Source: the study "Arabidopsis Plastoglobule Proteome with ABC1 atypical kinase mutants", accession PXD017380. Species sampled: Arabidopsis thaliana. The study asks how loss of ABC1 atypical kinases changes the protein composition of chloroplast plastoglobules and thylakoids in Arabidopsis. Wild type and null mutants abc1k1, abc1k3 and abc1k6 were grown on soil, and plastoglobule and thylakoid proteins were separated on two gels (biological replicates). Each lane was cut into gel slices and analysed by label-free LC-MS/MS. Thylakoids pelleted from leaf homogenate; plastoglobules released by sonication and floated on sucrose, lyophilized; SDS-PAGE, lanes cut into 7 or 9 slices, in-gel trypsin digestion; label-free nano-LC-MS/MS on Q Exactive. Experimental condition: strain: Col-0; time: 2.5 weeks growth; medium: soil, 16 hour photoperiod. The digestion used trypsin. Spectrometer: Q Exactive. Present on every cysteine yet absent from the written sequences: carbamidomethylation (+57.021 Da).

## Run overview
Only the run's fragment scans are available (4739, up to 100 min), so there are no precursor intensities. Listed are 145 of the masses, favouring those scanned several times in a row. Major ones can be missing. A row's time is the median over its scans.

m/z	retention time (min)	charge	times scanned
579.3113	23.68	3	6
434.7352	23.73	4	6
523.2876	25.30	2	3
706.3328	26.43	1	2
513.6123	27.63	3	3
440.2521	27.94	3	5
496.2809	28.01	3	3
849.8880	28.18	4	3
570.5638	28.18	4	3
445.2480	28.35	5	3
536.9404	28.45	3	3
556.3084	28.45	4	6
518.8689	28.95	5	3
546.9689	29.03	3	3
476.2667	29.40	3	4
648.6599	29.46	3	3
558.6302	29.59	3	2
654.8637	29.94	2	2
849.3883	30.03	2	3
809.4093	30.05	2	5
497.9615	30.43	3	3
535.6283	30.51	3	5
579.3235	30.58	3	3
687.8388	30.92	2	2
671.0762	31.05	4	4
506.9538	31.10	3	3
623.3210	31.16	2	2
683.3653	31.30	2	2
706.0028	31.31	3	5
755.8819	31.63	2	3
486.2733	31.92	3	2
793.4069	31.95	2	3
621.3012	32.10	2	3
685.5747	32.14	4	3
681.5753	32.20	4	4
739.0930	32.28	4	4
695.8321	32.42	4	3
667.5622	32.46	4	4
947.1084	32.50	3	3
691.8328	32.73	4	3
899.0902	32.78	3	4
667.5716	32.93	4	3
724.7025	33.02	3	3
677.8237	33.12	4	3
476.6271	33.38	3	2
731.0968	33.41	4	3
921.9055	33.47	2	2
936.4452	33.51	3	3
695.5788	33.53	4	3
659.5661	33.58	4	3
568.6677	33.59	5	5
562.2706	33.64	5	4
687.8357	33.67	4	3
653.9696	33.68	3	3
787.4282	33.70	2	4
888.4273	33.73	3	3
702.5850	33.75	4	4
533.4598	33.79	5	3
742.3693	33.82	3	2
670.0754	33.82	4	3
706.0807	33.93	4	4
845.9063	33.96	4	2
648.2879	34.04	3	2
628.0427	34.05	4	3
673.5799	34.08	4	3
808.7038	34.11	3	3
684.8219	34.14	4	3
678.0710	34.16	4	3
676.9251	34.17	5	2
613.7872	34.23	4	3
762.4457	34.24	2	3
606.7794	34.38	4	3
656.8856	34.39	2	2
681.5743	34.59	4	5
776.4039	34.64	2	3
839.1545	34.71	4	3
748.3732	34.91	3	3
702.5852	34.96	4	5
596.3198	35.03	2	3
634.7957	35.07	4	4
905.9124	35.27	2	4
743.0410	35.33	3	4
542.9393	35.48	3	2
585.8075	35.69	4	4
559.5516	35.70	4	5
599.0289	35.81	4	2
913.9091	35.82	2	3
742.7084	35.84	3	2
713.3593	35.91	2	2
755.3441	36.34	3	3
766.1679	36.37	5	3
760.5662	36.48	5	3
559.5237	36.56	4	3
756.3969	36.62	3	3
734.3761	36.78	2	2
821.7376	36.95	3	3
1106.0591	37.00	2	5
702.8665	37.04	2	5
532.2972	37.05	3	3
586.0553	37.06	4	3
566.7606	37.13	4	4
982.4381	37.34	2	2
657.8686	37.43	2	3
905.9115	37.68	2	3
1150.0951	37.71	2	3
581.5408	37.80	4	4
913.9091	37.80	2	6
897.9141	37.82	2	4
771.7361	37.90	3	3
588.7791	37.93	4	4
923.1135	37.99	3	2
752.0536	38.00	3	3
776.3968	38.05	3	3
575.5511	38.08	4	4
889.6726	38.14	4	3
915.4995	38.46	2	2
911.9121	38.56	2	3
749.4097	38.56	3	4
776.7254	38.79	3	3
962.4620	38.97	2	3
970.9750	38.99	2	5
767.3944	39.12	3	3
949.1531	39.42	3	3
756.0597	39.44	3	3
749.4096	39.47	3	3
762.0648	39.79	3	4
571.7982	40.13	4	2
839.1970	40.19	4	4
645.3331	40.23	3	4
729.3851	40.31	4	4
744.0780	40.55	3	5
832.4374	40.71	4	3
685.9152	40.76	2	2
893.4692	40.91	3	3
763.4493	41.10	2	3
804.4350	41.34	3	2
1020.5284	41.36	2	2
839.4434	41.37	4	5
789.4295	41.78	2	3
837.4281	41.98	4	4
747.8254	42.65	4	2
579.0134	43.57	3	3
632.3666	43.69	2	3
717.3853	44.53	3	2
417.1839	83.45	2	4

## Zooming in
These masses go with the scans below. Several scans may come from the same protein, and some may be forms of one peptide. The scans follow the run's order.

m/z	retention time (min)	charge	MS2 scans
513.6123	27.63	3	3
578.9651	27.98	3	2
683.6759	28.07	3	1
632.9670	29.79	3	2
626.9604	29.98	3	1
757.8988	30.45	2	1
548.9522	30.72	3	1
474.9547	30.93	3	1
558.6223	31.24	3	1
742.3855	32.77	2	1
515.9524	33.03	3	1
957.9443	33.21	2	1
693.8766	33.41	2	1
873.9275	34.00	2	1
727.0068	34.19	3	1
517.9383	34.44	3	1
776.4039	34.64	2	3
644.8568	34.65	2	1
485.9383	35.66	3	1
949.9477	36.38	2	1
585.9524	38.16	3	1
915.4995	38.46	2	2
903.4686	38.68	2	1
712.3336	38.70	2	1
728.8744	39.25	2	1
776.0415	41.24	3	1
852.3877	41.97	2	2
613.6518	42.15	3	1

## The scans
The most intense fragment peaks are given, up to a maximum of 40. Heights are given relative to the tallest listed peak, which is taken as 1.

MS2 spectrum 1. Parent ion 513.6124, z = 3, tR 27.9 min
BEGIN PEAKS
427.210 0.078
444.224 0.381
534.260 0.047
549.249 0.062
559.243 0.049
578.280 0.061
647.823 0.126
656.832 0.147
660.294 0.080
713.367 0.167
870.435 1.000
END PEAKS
Assigned peaks:
870.435: y8
444.224: y4
713.367: y13++
656.832: y12++
647.823: y12-H2O++
660.294: y6
427.210: y8-NH3++
559.243: y5
Proposed peptide: ILENAKPLTDPDGR
Estimated probability: 90%
Next best: none
From: Beta-amylase 2, chloroplastic (BAM2, O65258)

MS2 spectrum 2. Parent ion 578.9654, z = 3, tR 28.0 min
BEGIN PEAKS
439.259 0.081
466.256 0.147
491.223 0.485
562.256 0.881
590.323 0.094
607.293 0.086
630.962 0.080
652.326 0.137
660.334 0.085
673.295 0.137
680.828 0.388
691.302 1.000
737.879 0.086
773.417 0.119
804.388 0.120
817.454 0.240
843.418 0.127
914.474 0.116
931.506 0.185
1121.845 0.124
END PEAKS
Assigned peaks:
691.302: y7
562.256: y6
491.223: y5
680.828: y14++
817.454: b8
931.506: b9
466.256: b9++
673.295: y7-H2O
652.326: y13++
804.388: y8
914.474: b9-NH3
590.323: b6
Proposed peptide: FVKGASINNLEAGSDGR
Estimated probability: 99%
Next best: none
From: Monodehydroascorbate reductase, chloroplastic/mitochondrial (MDAR5, P92947)

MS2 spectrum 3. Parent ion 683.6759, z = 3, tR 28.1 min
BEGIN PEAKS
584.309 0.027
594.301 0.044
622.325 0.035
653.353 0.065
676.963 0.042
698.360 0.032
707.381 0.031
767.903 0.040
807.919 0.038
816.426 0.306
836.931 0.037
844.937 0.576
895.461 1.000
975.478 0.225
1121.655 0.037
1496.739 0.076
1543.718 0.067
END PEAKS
Assigned peaks:
895.461: y16++
844.937: y15++
816.426: y14++
975.478: y17++
653.353: y11++
767.903: y13++
807.919: y14-NH3++
622.325: y5
Proposed peptide: VCTGPTQTRPLSEEQAFK
Estimated probability: 90%
Next best: none
From: Anthranilate phosphoribosyltransferase (At1g70570, F4I5H7)

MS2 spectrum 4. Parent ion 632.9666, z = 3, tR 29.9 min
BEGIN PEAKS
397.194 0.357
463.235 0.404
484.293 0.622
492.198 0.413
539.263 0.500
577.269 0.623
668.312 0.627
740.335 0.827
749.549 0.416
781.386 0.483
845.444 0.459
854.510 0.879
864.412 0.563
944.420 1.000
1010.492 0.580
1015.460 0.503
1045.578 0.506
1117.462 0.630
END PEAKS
Assigned peaks:
944.420: y8
740.335: y6
577.269: y5
1010.492: b11
864.412: b9-H2O
1015.460: y9
539.263: b6
781.386: b8
Proposed peptide: TASHAAELTAGFYNSSNR
Estimated probability: 90%
Next best: none
From: Beta-amylase 2, chloroplastic (BAM2, O65258)

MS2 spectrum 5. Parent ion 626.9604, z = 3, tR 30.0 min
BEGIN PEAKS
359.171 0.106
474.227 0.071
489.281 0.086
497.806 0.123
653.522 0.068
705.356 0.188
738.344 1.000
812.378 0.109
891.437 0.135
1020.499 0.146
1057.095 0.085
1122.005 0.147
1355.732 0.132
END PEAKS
Assigned peaks:
738.344: y12++
705.356: y6
891.437: y7
489.281: y4
Proposed peptide: ANAFPEETQWSEGEKR
Estimated probability: 90%
Next best: none
From: Anthranilate phosphoribosyltransferase (At1g70570, F4I5H7)

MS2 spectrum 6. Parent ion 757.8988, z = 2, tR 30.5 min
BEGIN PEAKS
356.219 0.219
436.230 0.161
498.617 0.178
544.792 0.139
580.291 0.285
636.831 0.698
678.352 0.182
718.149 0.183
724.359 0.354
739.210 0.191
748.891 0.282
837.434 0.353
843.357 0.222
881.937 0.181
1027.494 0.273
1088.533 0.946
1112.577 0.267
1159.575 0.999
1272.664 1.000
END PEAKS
Assigned peaks:
1272.664: y12
1159.575: y11
1088.533: y10
636.831: y12++
724.359: y6
837.434: y7
580.291: y11++
748.891: precursor-H2O++
356.219: b3
678.352: b7
Proposed peptide: EILAGGHLGYEEVK
Estimated probability: 90%
Next best: none
From: Anthranilate phosphoribosyltransferase (At1g70570, F4I5H7)

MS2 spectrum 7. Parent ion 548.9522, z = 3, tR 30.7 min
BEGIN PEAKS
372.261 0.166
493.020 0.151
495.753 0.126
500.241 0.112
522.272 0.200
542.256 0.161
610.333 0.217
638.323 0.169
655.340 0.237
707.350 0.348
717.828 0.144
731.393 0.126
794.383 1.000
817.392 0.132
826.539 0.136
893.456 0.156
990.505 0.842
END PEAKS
Assigned peaks:
794.383: y7
990.505: y9
707.350: y6
655.340: b7
522.272: y4
638.323: b7-NH3
542.256: b6
893.456: y8
495.753: y9++
Proposed peptide: AAVEGNLPVSGQYSPR
Estimated probability: 90%
Next best: none
From: 6-phosphogluconate dehydrogenase, decarboxylating 1, chloroplastic (PGD1, Q9SH69)

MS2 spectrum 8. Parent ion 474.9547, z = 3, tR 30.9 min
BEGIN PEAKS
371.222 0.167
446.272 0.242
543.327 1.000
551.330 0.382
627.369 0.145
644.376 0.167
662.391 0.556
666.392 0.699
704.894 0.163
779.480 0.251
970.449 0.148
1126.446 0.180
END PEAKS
Assigned peaks:
543.327: y5
666.392: b6
662.391: y12++
779.480: b7
446.272: y4
644.376: y6
Proposed peptide: VALRPELTPSLAR
Estimated probability: 90%
Next best: none
From: Histidine--tRNA ligase, chloroplastic/mitochondrial (At3g46100, O82413)

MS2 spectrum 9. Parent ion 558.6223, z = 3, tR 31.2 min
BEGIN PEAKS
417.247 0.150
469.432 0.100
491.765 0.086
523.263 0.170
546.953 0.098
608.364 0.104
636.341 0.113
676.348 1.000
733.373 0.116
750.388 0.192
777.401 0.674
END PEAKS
Assigned peaks:
676.348: y5
777.401: y6
750.388: b7
523.263: b5
417.247: y3
733.373: b7-NH3
636.341: b6
Proposed peptide: KHDAALNFTCVELR
Estimated probability: 90%
Next best: none
From: Beta-amylase 2, chloroplastic (BAM2, O65258)

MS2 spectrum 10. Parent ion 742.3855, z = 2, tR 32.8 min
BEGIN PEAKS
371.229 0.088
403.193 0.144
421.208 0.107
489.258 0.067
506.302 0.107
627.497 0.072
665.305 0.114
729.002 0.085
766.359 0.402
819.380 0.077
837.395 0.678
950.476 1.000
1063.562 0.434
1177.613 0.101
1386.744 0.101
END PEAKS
Assigned peaks:
950.476: y9
837.395: y8
1063.562: y10
766.359: y7
403.193: b4-H2O
665.305: y6
421.208: b4
371.229: GSLI internal
819.380: y8-H2O
Proposed peptide: YGSLIIATGCTASR(+14.02)
Estimated probability: 35%
Next best: none
From: Monodehydroascorbate reductase, chloroplastic/mitochondrial (MDAR5, P92947), if the peptide is right

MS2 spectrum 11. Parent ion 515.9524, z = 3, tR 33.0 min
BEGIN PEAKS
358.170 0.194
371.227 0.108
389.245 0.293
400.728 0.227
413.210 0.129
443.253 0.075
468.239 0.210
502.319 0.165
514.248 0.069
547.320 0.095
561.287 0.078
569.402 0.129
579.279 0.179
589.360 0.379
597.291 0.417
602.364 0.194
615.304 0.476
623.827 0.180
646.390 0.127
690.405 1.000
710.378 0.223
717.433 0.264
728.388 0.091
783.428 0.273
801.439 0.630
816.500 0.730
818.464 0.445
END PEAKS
Assigned peaks:
690.405: y6
801.439: y7-NH3
615.304: b5
818.464: y7
597.291: b5-H2O
589.360: y5
389.245: y3
400.728: y7-H2O++
710.378: b6-H2O
468.239: b4-H2O
502.319: y4
371.227: b3
728.388: b6
443.253: SLLE internal
514.248: b9-NH3++
Proposed peptide: EKLDEIQTSLLEK
Estimated probability: 99%
Next best: none
From: Proline--tRNA ligase, chloroplastic/mitochondrial (OVA6, Q9FYR6)

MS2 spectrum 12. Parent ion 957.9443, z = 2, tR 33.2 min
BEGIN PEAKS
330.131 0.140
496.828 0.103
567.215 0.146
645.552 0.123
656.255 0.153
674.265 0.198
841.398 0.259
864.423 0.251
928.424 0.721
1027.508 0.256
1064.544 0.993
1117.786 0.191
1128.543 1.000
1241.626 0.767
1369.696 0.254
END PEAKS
Assigned peaks:
1128.543: y10
1064.544: y10-CH4SO
1241.626: y11
928.424: y8
841.398: y7
1369.696: y13
864.423: y8-CH4SO
674.265: b7
656.255: b7-H2O
330.131: b3
Proposed peptide: EAEESGAITVSGSEM(+15.99)FVR
Estimated probability: 90%
Next best: none
From: Bifunctional 3-dehydroquinate dehydratase/shikimate dehydrogenase, chloroplastic (EMB3004, Q9SQT8)

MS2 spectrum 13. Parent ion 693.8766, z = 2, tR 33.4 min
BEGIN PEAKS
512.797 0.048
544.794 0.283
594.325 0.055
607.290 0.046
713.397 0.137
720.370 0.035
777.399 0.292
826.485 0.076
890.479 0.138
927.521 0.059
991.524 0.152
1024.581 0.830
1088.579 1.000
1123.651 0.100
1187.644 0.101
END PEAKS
Assigned peaks:
1088.579: y10
1024.581: y10-CH4SO
777.399: y7
544.794: y10++
991.524: y9
890.479: y8
713.397: y7-CH4SO
1187.644: y11
1123.651: y11-CH4SO
826.485: y8-CH4SO
594.325: y11++
512.797: y10-CH4SO++
607.290: y5
720.370: y6
Proposed peptide: AQVPTIGLVM(+15.99)GER
Estimated probability: 99%
Next best: none
From: Bifunctional 3-dehydroquinate dehydratase/shikimate dehydrogenase, chloroplastic (EMB3004, Q9SQT8)

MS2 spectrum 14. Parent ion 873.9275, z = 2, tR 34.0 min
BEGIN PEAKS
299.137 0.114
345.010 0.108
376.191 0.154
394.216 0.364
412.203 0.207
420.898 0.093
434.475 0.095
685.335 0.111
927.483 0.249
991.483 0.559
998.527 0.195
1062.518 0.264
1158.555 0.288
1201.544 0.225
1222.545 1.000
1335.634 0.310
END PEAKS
Assigned peaks:
1222.545: y11
991.483: y9
1335.634: y12
1158.555: y11-CH4SO
1062.518: y10
927.483: y9-CH4SO
299.137: b3
685.335: b6
Proposed peptide: NPSLICAPVM(+15.99)ADSIDK
Estimated probability: 90%
Next best: none
From: Bifunctional 3-dehydroquinate dehydratase/shikimate dehydrogenase, chloroplastic (EMB3004, Q9SQT8)

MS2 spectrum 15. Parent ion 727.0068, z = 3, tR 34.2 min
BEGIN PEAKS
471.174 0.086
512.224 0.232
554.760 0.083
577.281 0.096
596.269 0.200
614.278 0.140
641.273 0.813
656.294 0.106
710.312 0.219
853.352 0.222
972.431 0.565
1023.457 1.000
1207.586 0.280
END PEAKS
Assigned peaks:
1023.457: b10
641.273: b6
972.431: y9
1207.586: b12
512.224: b10++
853.352: b8
614.278: PGTQET internal
471.174: b4
Proposed peptide: M(+15.99)HGEAVPDLGLAPGTQETNPE
Estimated probability: 90%
Next best: none
From: Beta-amylase 2, chloroplastic (BAM2, O65258)

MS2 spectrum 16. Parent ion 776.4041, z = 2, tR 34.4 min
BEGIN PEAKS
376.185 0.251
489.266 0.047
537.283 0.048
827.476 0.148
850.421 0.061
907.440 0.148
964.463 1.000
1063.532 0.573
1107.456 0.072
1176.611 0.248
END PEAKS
Assigned peaks:
964.463: y11
1063.532: y12
376.185: b3
1176.611: y13
907.440: y10
850.421: y9
537.283: y5
489.266: b4
Proposed peptide: EFVIVGGGNAAGYAAR
Estimated probability: 90%
Next best: none
From: Monodehydroascorbate reductase, chloroplastic/mitochondrial (MDAR5, P92947)

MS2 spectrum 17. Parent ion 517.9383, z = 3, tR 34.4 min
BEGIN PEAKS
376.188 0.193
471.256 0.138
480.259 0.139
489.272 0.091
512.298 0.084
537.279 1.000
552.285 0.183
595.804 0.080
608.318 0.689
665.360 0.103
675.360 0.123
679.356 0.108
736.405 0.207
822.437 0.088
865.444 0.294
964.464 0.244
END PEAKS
Same neutral mass as scan 16, in a different charge state and at about the same time. Shared peaks include scan 16's b3, b4, y5 and y11.
Assigned peaks:
537.279: y5
608.318: y6
964.464: y11
376.188: b3
480.259: y4
679.356: y7
489.272: b4
Proposed peptide: EFVIVGGGNAAGYAAR
Estimated probability: 90%
Next best: none
From: Monodehydroascorbate reductase, chloroplastic/mitochondrial (MDAR5, P92947)

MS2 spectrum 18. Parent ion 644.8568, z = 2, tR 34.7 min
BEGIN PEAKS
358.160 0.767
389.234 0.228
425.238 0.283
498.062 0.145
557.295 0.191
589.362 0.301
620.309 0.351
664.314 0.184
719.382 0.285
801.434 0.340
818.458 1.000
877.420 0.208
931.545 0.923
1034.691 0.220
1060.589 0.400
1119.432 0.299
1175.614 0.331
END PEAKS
Compared with scan 11, the neutral mass is about 257.14 Da lighter. Shared peaks include that scan's y5 and y7. Moved by the same mass: that scan's b5 to 358.160 (b3 here).
Assigned peaks:
818.458: y7
931.545: y8
358.160: b3
1060.589: y9
801.434: y7-NH3
1175.614: y10
589.362: y5
389.234: y3
Proposed peptide: LDEIQTSLLEK
Estimated probability: 99%
Next best: none
From: Proline--tRNA ligase, chloroplastic/mitochondrial (OVA6, Q9FYR6)

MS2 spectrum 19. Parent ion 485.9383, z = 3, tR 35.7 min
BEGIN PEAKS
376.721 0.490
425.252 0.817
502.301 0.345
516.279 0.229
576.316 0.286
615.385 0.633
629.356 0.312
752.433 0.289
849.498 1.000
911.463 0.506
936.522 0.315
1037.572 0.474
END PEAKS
Assigned peaks:
849.498: y7
425.252: y7++
615.385: y5
376.721: y6++
1037.572: y9
502.301: y4
936.522: y8
752.433: y6
576.316: PHLID internal
Proposed peptide: TGLFTSPHLIDVR
Estimated probability: 99%
Next best: none
From: Folylpolyglutamate synthase (FPGS1, F4K2A1) (or a close relative)

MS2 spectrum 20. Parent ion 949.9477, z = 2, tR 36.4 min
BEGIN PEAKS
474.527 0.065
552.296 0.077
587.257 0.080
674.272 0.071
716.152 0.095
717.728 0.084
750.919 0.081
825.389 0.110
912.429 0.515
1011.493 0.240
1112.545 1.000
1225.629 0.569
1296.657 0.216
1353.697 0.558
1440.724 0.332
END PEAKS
Compared with scan 12, the neutral mass is about 15.99 Da lighter. Recurring here: scan 12's b7. Moved by the same mass: scan 12's y7 to 825.389, y8 to 912.429, y10 to 1112.545, y11 to 1225.629, y13 to 1353.697.
Assigned peaks:
1112.545: y10
1225.629: y11
1353.697: y13
912.429: y8
1440.724: y14
1011.493: y9
1296.657: y12
825.389: y7
552.296: y4
674.272: b7
Proposed peptide: EAEESGAITVSGSEMFVR
Estimated probability: 99%
Next best: none
From: Bifunctional 3-dehydroquinate dehydratase/shikimate dehydrogenase, chloroplastic (EMB3004, Q9SQT8)

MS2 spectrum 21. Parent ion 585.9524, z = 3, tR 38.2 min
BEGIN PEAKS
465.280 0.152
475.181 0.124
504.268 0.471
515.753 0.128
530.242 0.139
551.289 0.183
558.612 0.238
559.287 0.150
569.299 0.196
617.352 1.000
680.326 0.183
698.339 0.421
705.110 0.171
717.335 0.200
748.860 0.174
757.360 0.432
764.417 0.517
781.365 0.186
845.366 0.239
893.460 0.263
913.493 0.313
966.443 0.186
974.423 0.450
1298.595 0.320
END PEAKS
Assigned peaks:
617.352: y5
764.417: y6
504.268: y4
974.423: b8-H2O
757.360: y12++
698.339: b6-H2O
1298.595: y10
893.460: y7
845.366: b7-H2O
569.299: b5-H2O
Proposed peptide: ELSKEEM(+15.99)EFLDEIK
Estimated probability: 90%
Next best: none
From: Violaxanthin de-epoxidase, chloroplastic (VDE1, Q39249)

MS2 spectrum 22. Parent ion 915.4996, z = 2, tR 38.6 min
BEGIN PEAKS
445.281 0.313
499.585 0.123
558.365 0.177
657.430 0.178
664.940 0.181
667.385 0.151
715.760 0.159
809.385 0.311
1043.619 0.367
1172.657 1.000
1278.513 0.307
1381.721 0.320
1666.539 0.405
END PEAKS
Assigned peaks:
1172.657: y12
1043.619: y11
445.281: y5
657.430: y7
558.365: y6
Proposed peptide: LADGSTIEADTVVIGIGAK
Estimated probability: 90%
Next best: none
From: Monodehydroascorbate reductase, chloroplastic/mitochondrial (MDAR5, P92947)

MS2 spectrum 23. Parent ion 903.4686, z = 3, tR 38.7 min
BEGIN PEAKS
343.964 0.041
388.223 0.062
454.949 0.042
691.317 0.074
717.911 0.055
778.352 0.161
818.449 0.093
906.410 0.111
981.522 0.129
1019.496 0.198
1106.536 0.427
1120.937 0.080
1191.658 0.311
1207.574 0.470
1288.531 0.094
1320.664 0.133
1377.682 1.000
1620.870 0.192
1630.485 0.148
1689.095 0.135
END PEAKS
Assigned peaks: no ion series assigned
Proposed peptide: unassigned

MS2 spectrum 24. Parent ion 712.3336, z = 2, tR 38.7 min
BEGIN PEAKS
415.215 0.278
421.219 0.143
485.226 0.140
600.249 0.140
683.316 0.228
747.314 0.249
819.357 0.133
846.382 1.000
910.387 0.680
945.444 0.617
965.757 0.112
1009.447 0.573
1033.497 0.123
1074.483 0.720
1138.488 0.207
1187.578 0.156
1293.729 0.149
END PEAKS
Assigned peaks:
846.382: y6-CH4SO
910.387: y6
945.444: y7-CH4SO
1009.447: y7
415.215: b4
747.314: y5
683.316: y5-CH4SO
1138.488: y8
1187.578: y9-CH4SO
421.219: y3-CH4SO
485.226: y3
600.249: y4
Proposed peptide: TALEVYFDYM(+15.99)R
Estimated probability: 99%
Next best: none
From: Beta-amylase 2, chloroplastic (BAM2, O65258) (or a close relative)

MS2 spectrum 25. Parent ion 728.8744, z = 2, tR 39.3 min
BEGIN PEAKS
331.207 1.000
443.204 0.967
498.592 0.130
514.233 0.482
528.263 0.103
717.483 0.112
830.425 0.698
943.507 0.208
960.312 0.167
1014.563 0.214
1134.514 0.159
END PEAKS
Assigned peaks:
443.204: b4
830.425: y8
514.233: b5
1014.563: y10
943.507: y9
Proposed peptide: (-17.03)-QAIM(+15.99)AIGVDDIPSK
Estimated probability: 60%
Next best: none
From: D-3-phosphoglycerate dehydrogenase 1, chloroplastic (PGDH1, O49485), if the peptide is right

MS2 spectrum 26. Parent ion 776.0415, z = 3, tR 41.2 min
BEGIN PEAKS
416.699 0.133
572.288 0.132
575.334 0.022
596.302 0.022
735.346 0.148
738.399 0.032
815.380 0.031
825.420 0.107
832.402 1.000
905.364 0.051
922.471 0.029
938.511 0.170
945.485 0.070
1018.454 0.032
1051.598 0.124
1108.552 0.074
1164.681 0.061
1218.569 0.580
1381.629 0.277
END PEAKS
Assigned peaks:
832.402: y6
1218.569: b11
1381.629: b12
735.346: y5
416.699: y6++
572.288: y4
1108.552: y8
945.485: y7
815.380: y6-NH3
922.471: b9-H2O
Proposed peptide: SLLTAHTDTYDYLPYFYSR
Estimated probability: 90%
Next best: none
From: Monodehydroascorbate reductase, chloroplastic/mitochondrial (MDAR5, P92947)

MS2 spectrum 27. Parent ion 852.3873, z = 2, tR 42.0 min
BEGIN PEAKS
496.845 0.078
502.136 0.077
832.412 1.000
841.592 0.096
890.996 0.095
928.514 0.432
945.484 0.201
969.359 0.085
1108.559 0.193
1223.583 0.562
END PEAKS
Relative to scan 26, the neutral mass is about 622.34 Da lighter. The peaks in common include scan 26's y6, y7 and y8.
Assigned peaks:
832.412: y6
1223.583: y9
945.484: y7
1108.559: y8
Proposed peptide: TDTYDYLPYFYSR
Estimated probability: 90%
Next best: none
From: Monodehydroascorbate reductase, chloroplastic/mitochondrial (MDAR5, P92947)

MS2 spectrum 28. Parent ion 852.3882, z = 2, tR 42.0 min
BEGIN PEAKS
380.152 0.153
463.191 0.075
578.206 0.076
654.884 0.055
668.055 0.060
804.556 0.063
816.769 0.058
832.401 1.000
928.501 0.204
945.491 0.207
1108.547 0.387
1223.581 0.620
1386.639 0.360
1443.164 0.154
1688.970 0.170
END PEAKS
The same precursor as scan 27 and at about the same time. Shared peaks include scan 27's y6, y7, y8 and y9.
Assigned peaks:
832.401: y6
1223.581: y9
1108.547: y8
1386.639: y10
945.491: y7
578.206: b5-H2O
Proposed peptide: TDTYDYLPYFYSR
Estimated probability: 90%
Next best: none
From: Monodehydroascorbate reductase, chloroplastic/mitochondrial (MDAR5, P92947)

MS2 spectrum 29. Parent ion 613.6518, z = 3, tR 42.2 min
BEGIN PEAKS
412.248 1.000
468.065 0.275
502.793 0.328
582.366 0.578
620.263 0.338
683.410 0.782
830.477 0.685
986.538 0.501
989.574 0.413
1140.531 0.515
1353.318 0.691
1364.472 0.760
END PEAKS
Assigned peaks:
412.248: y4
683.410: y7
830.477: y8
582.366: y6
620.263: b5
Proposed peptide: QAYEQFEIFTGLPAPK
Estimated probability: 90%
Next best: none
From: Bifunctional 3-dehydroquinate dehydratase/shikimate dehydrogenase, chloroplastic (EMB3004, Q9SQT8)

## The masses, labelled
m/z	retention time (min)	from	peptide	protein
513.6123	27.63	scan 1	ILENAKPLTDPDGR	BAM2
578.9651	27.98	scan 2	FVKGASINNLEAGSDGR	MDAR5
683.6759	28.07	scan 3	VCTGPTQTRPLSEEQAFK	Anthranilate phosphoribosyltransferase (F4I5H7)
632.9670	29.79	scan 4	TASHAAELTAGFYNSSNR	BAM2
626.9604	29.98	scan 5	ANAFPEETQWSEGEKR	Anthranilate phosphoribosyltransferase (F4I5H7)
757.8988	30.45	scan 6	EILAGGHLGYEEVK	Anthranilate phosphoribosyltransferase (F4I5H7)
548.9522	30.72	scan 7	AAVEGNLPVSGQYSPR	PGD1
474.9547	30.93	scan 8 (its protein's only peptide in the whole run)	VALRPELTPSLAR	At3g46100 (rests on one peptide)
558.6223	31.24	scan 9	KHDAALNFTCVELR	BAM2
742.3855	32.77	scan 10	YGSLIIATGCTASR(+14.02) (only a guess)	MDAR5, if the peptide is right
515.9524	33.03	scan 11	EKLDEIQTSLLEK	OVA6
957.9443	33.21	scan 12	EAEESGAITVSGSEM(+15.99)FVR	EMB3004
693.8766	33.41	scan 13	AQVPTIGLVM(+15.99)GER	EMB3004
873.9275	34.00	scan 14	NPSLICAPVM(+15.99)ADSIDK	EMB3004
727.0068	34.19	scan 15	M(+15.99)HGEAVPDLGLAPGTQETNPE	BAM2
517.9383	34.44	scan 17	EFVIVGGGNAAGYAAR	MDAR5
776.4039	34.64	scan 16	EFVIVGGGNAAGYAAR	MDAR5
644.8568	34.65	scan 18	LDEIQTSLLEK	OVA6
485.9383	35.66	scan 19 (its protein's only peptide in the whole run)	TGLFTSPHLIDVR	FPGS1 (or a close relative) (rests on one peptide)
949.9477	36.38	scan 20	EAEESGAITVSGSEMFVR	EMB3004
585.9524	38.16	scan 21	ELSKEEM(+15.99)EFLDEIK	VDE1
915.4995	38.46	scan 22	LADGSTIEADTVVIGIGAK	MDAR5
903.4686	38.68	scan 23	unlabelled	-
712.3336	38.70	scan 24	TALEVYFDYM(+15.99)R	BAM2 (or a close relative)
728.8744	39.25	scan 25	(-17.03)-QAIM(+15.99)AIGVDDIPSK (uncertain)	PGDH1, if the peptide is right
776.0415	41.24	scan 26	SLLTAHTDTYDYLPYFYSR	MDAR5
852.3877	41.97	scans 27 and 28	TDTYDYLPYFYSR	MDAR5
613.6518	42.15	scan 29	QAYEQFEIFTGLPAPK	EMB3004

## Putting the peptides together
- Scans 1, 4, 9, 15 and 24: 5 peptides of Beta-amylase 2, chloroplastic (BAM2, O65258). These scans cover residues 232-242, 387-404, 416-429, 479-492 and 522-542 of its 542 residues. 1 of the peptides could also come from a close relative.
- Scans 2, 16, 17, 22, 26, 27 and 28: 5 peptides of Monodehydroascorbate reductase, chloroplastic/mitochondrial (MDAR5, P92947). These scans cover residues 62-77, 275-291, 297-315 and 382-400 of its 493 residues. Scan 10 may belong here too.
- Scans 3, 5 and 6: 3 peptides of Anthranilate phosphoribosyltransferase (At1g70570, F4I5H7). These scans cover residues 104-121, 156-171 and 225-238 of its 632 residues.
- Scans 11 and 18: 2 peptides of Proline--tRNA ligase, chloroplastic/mitochondrial (OVA6, Q9FYR6). These scans cover residues 450-462 of its 543 residues.
- Scans 12, 13, 14, 20 and 29: 4 peptides of Bifunctional 3-dehydroquinate dehydratase/shikimate dehydrogenase, chloroplastic (EMB3004, Q9SQT8). These scans cover residues 92-107, 262-274 and 560-593 of its 603 residues.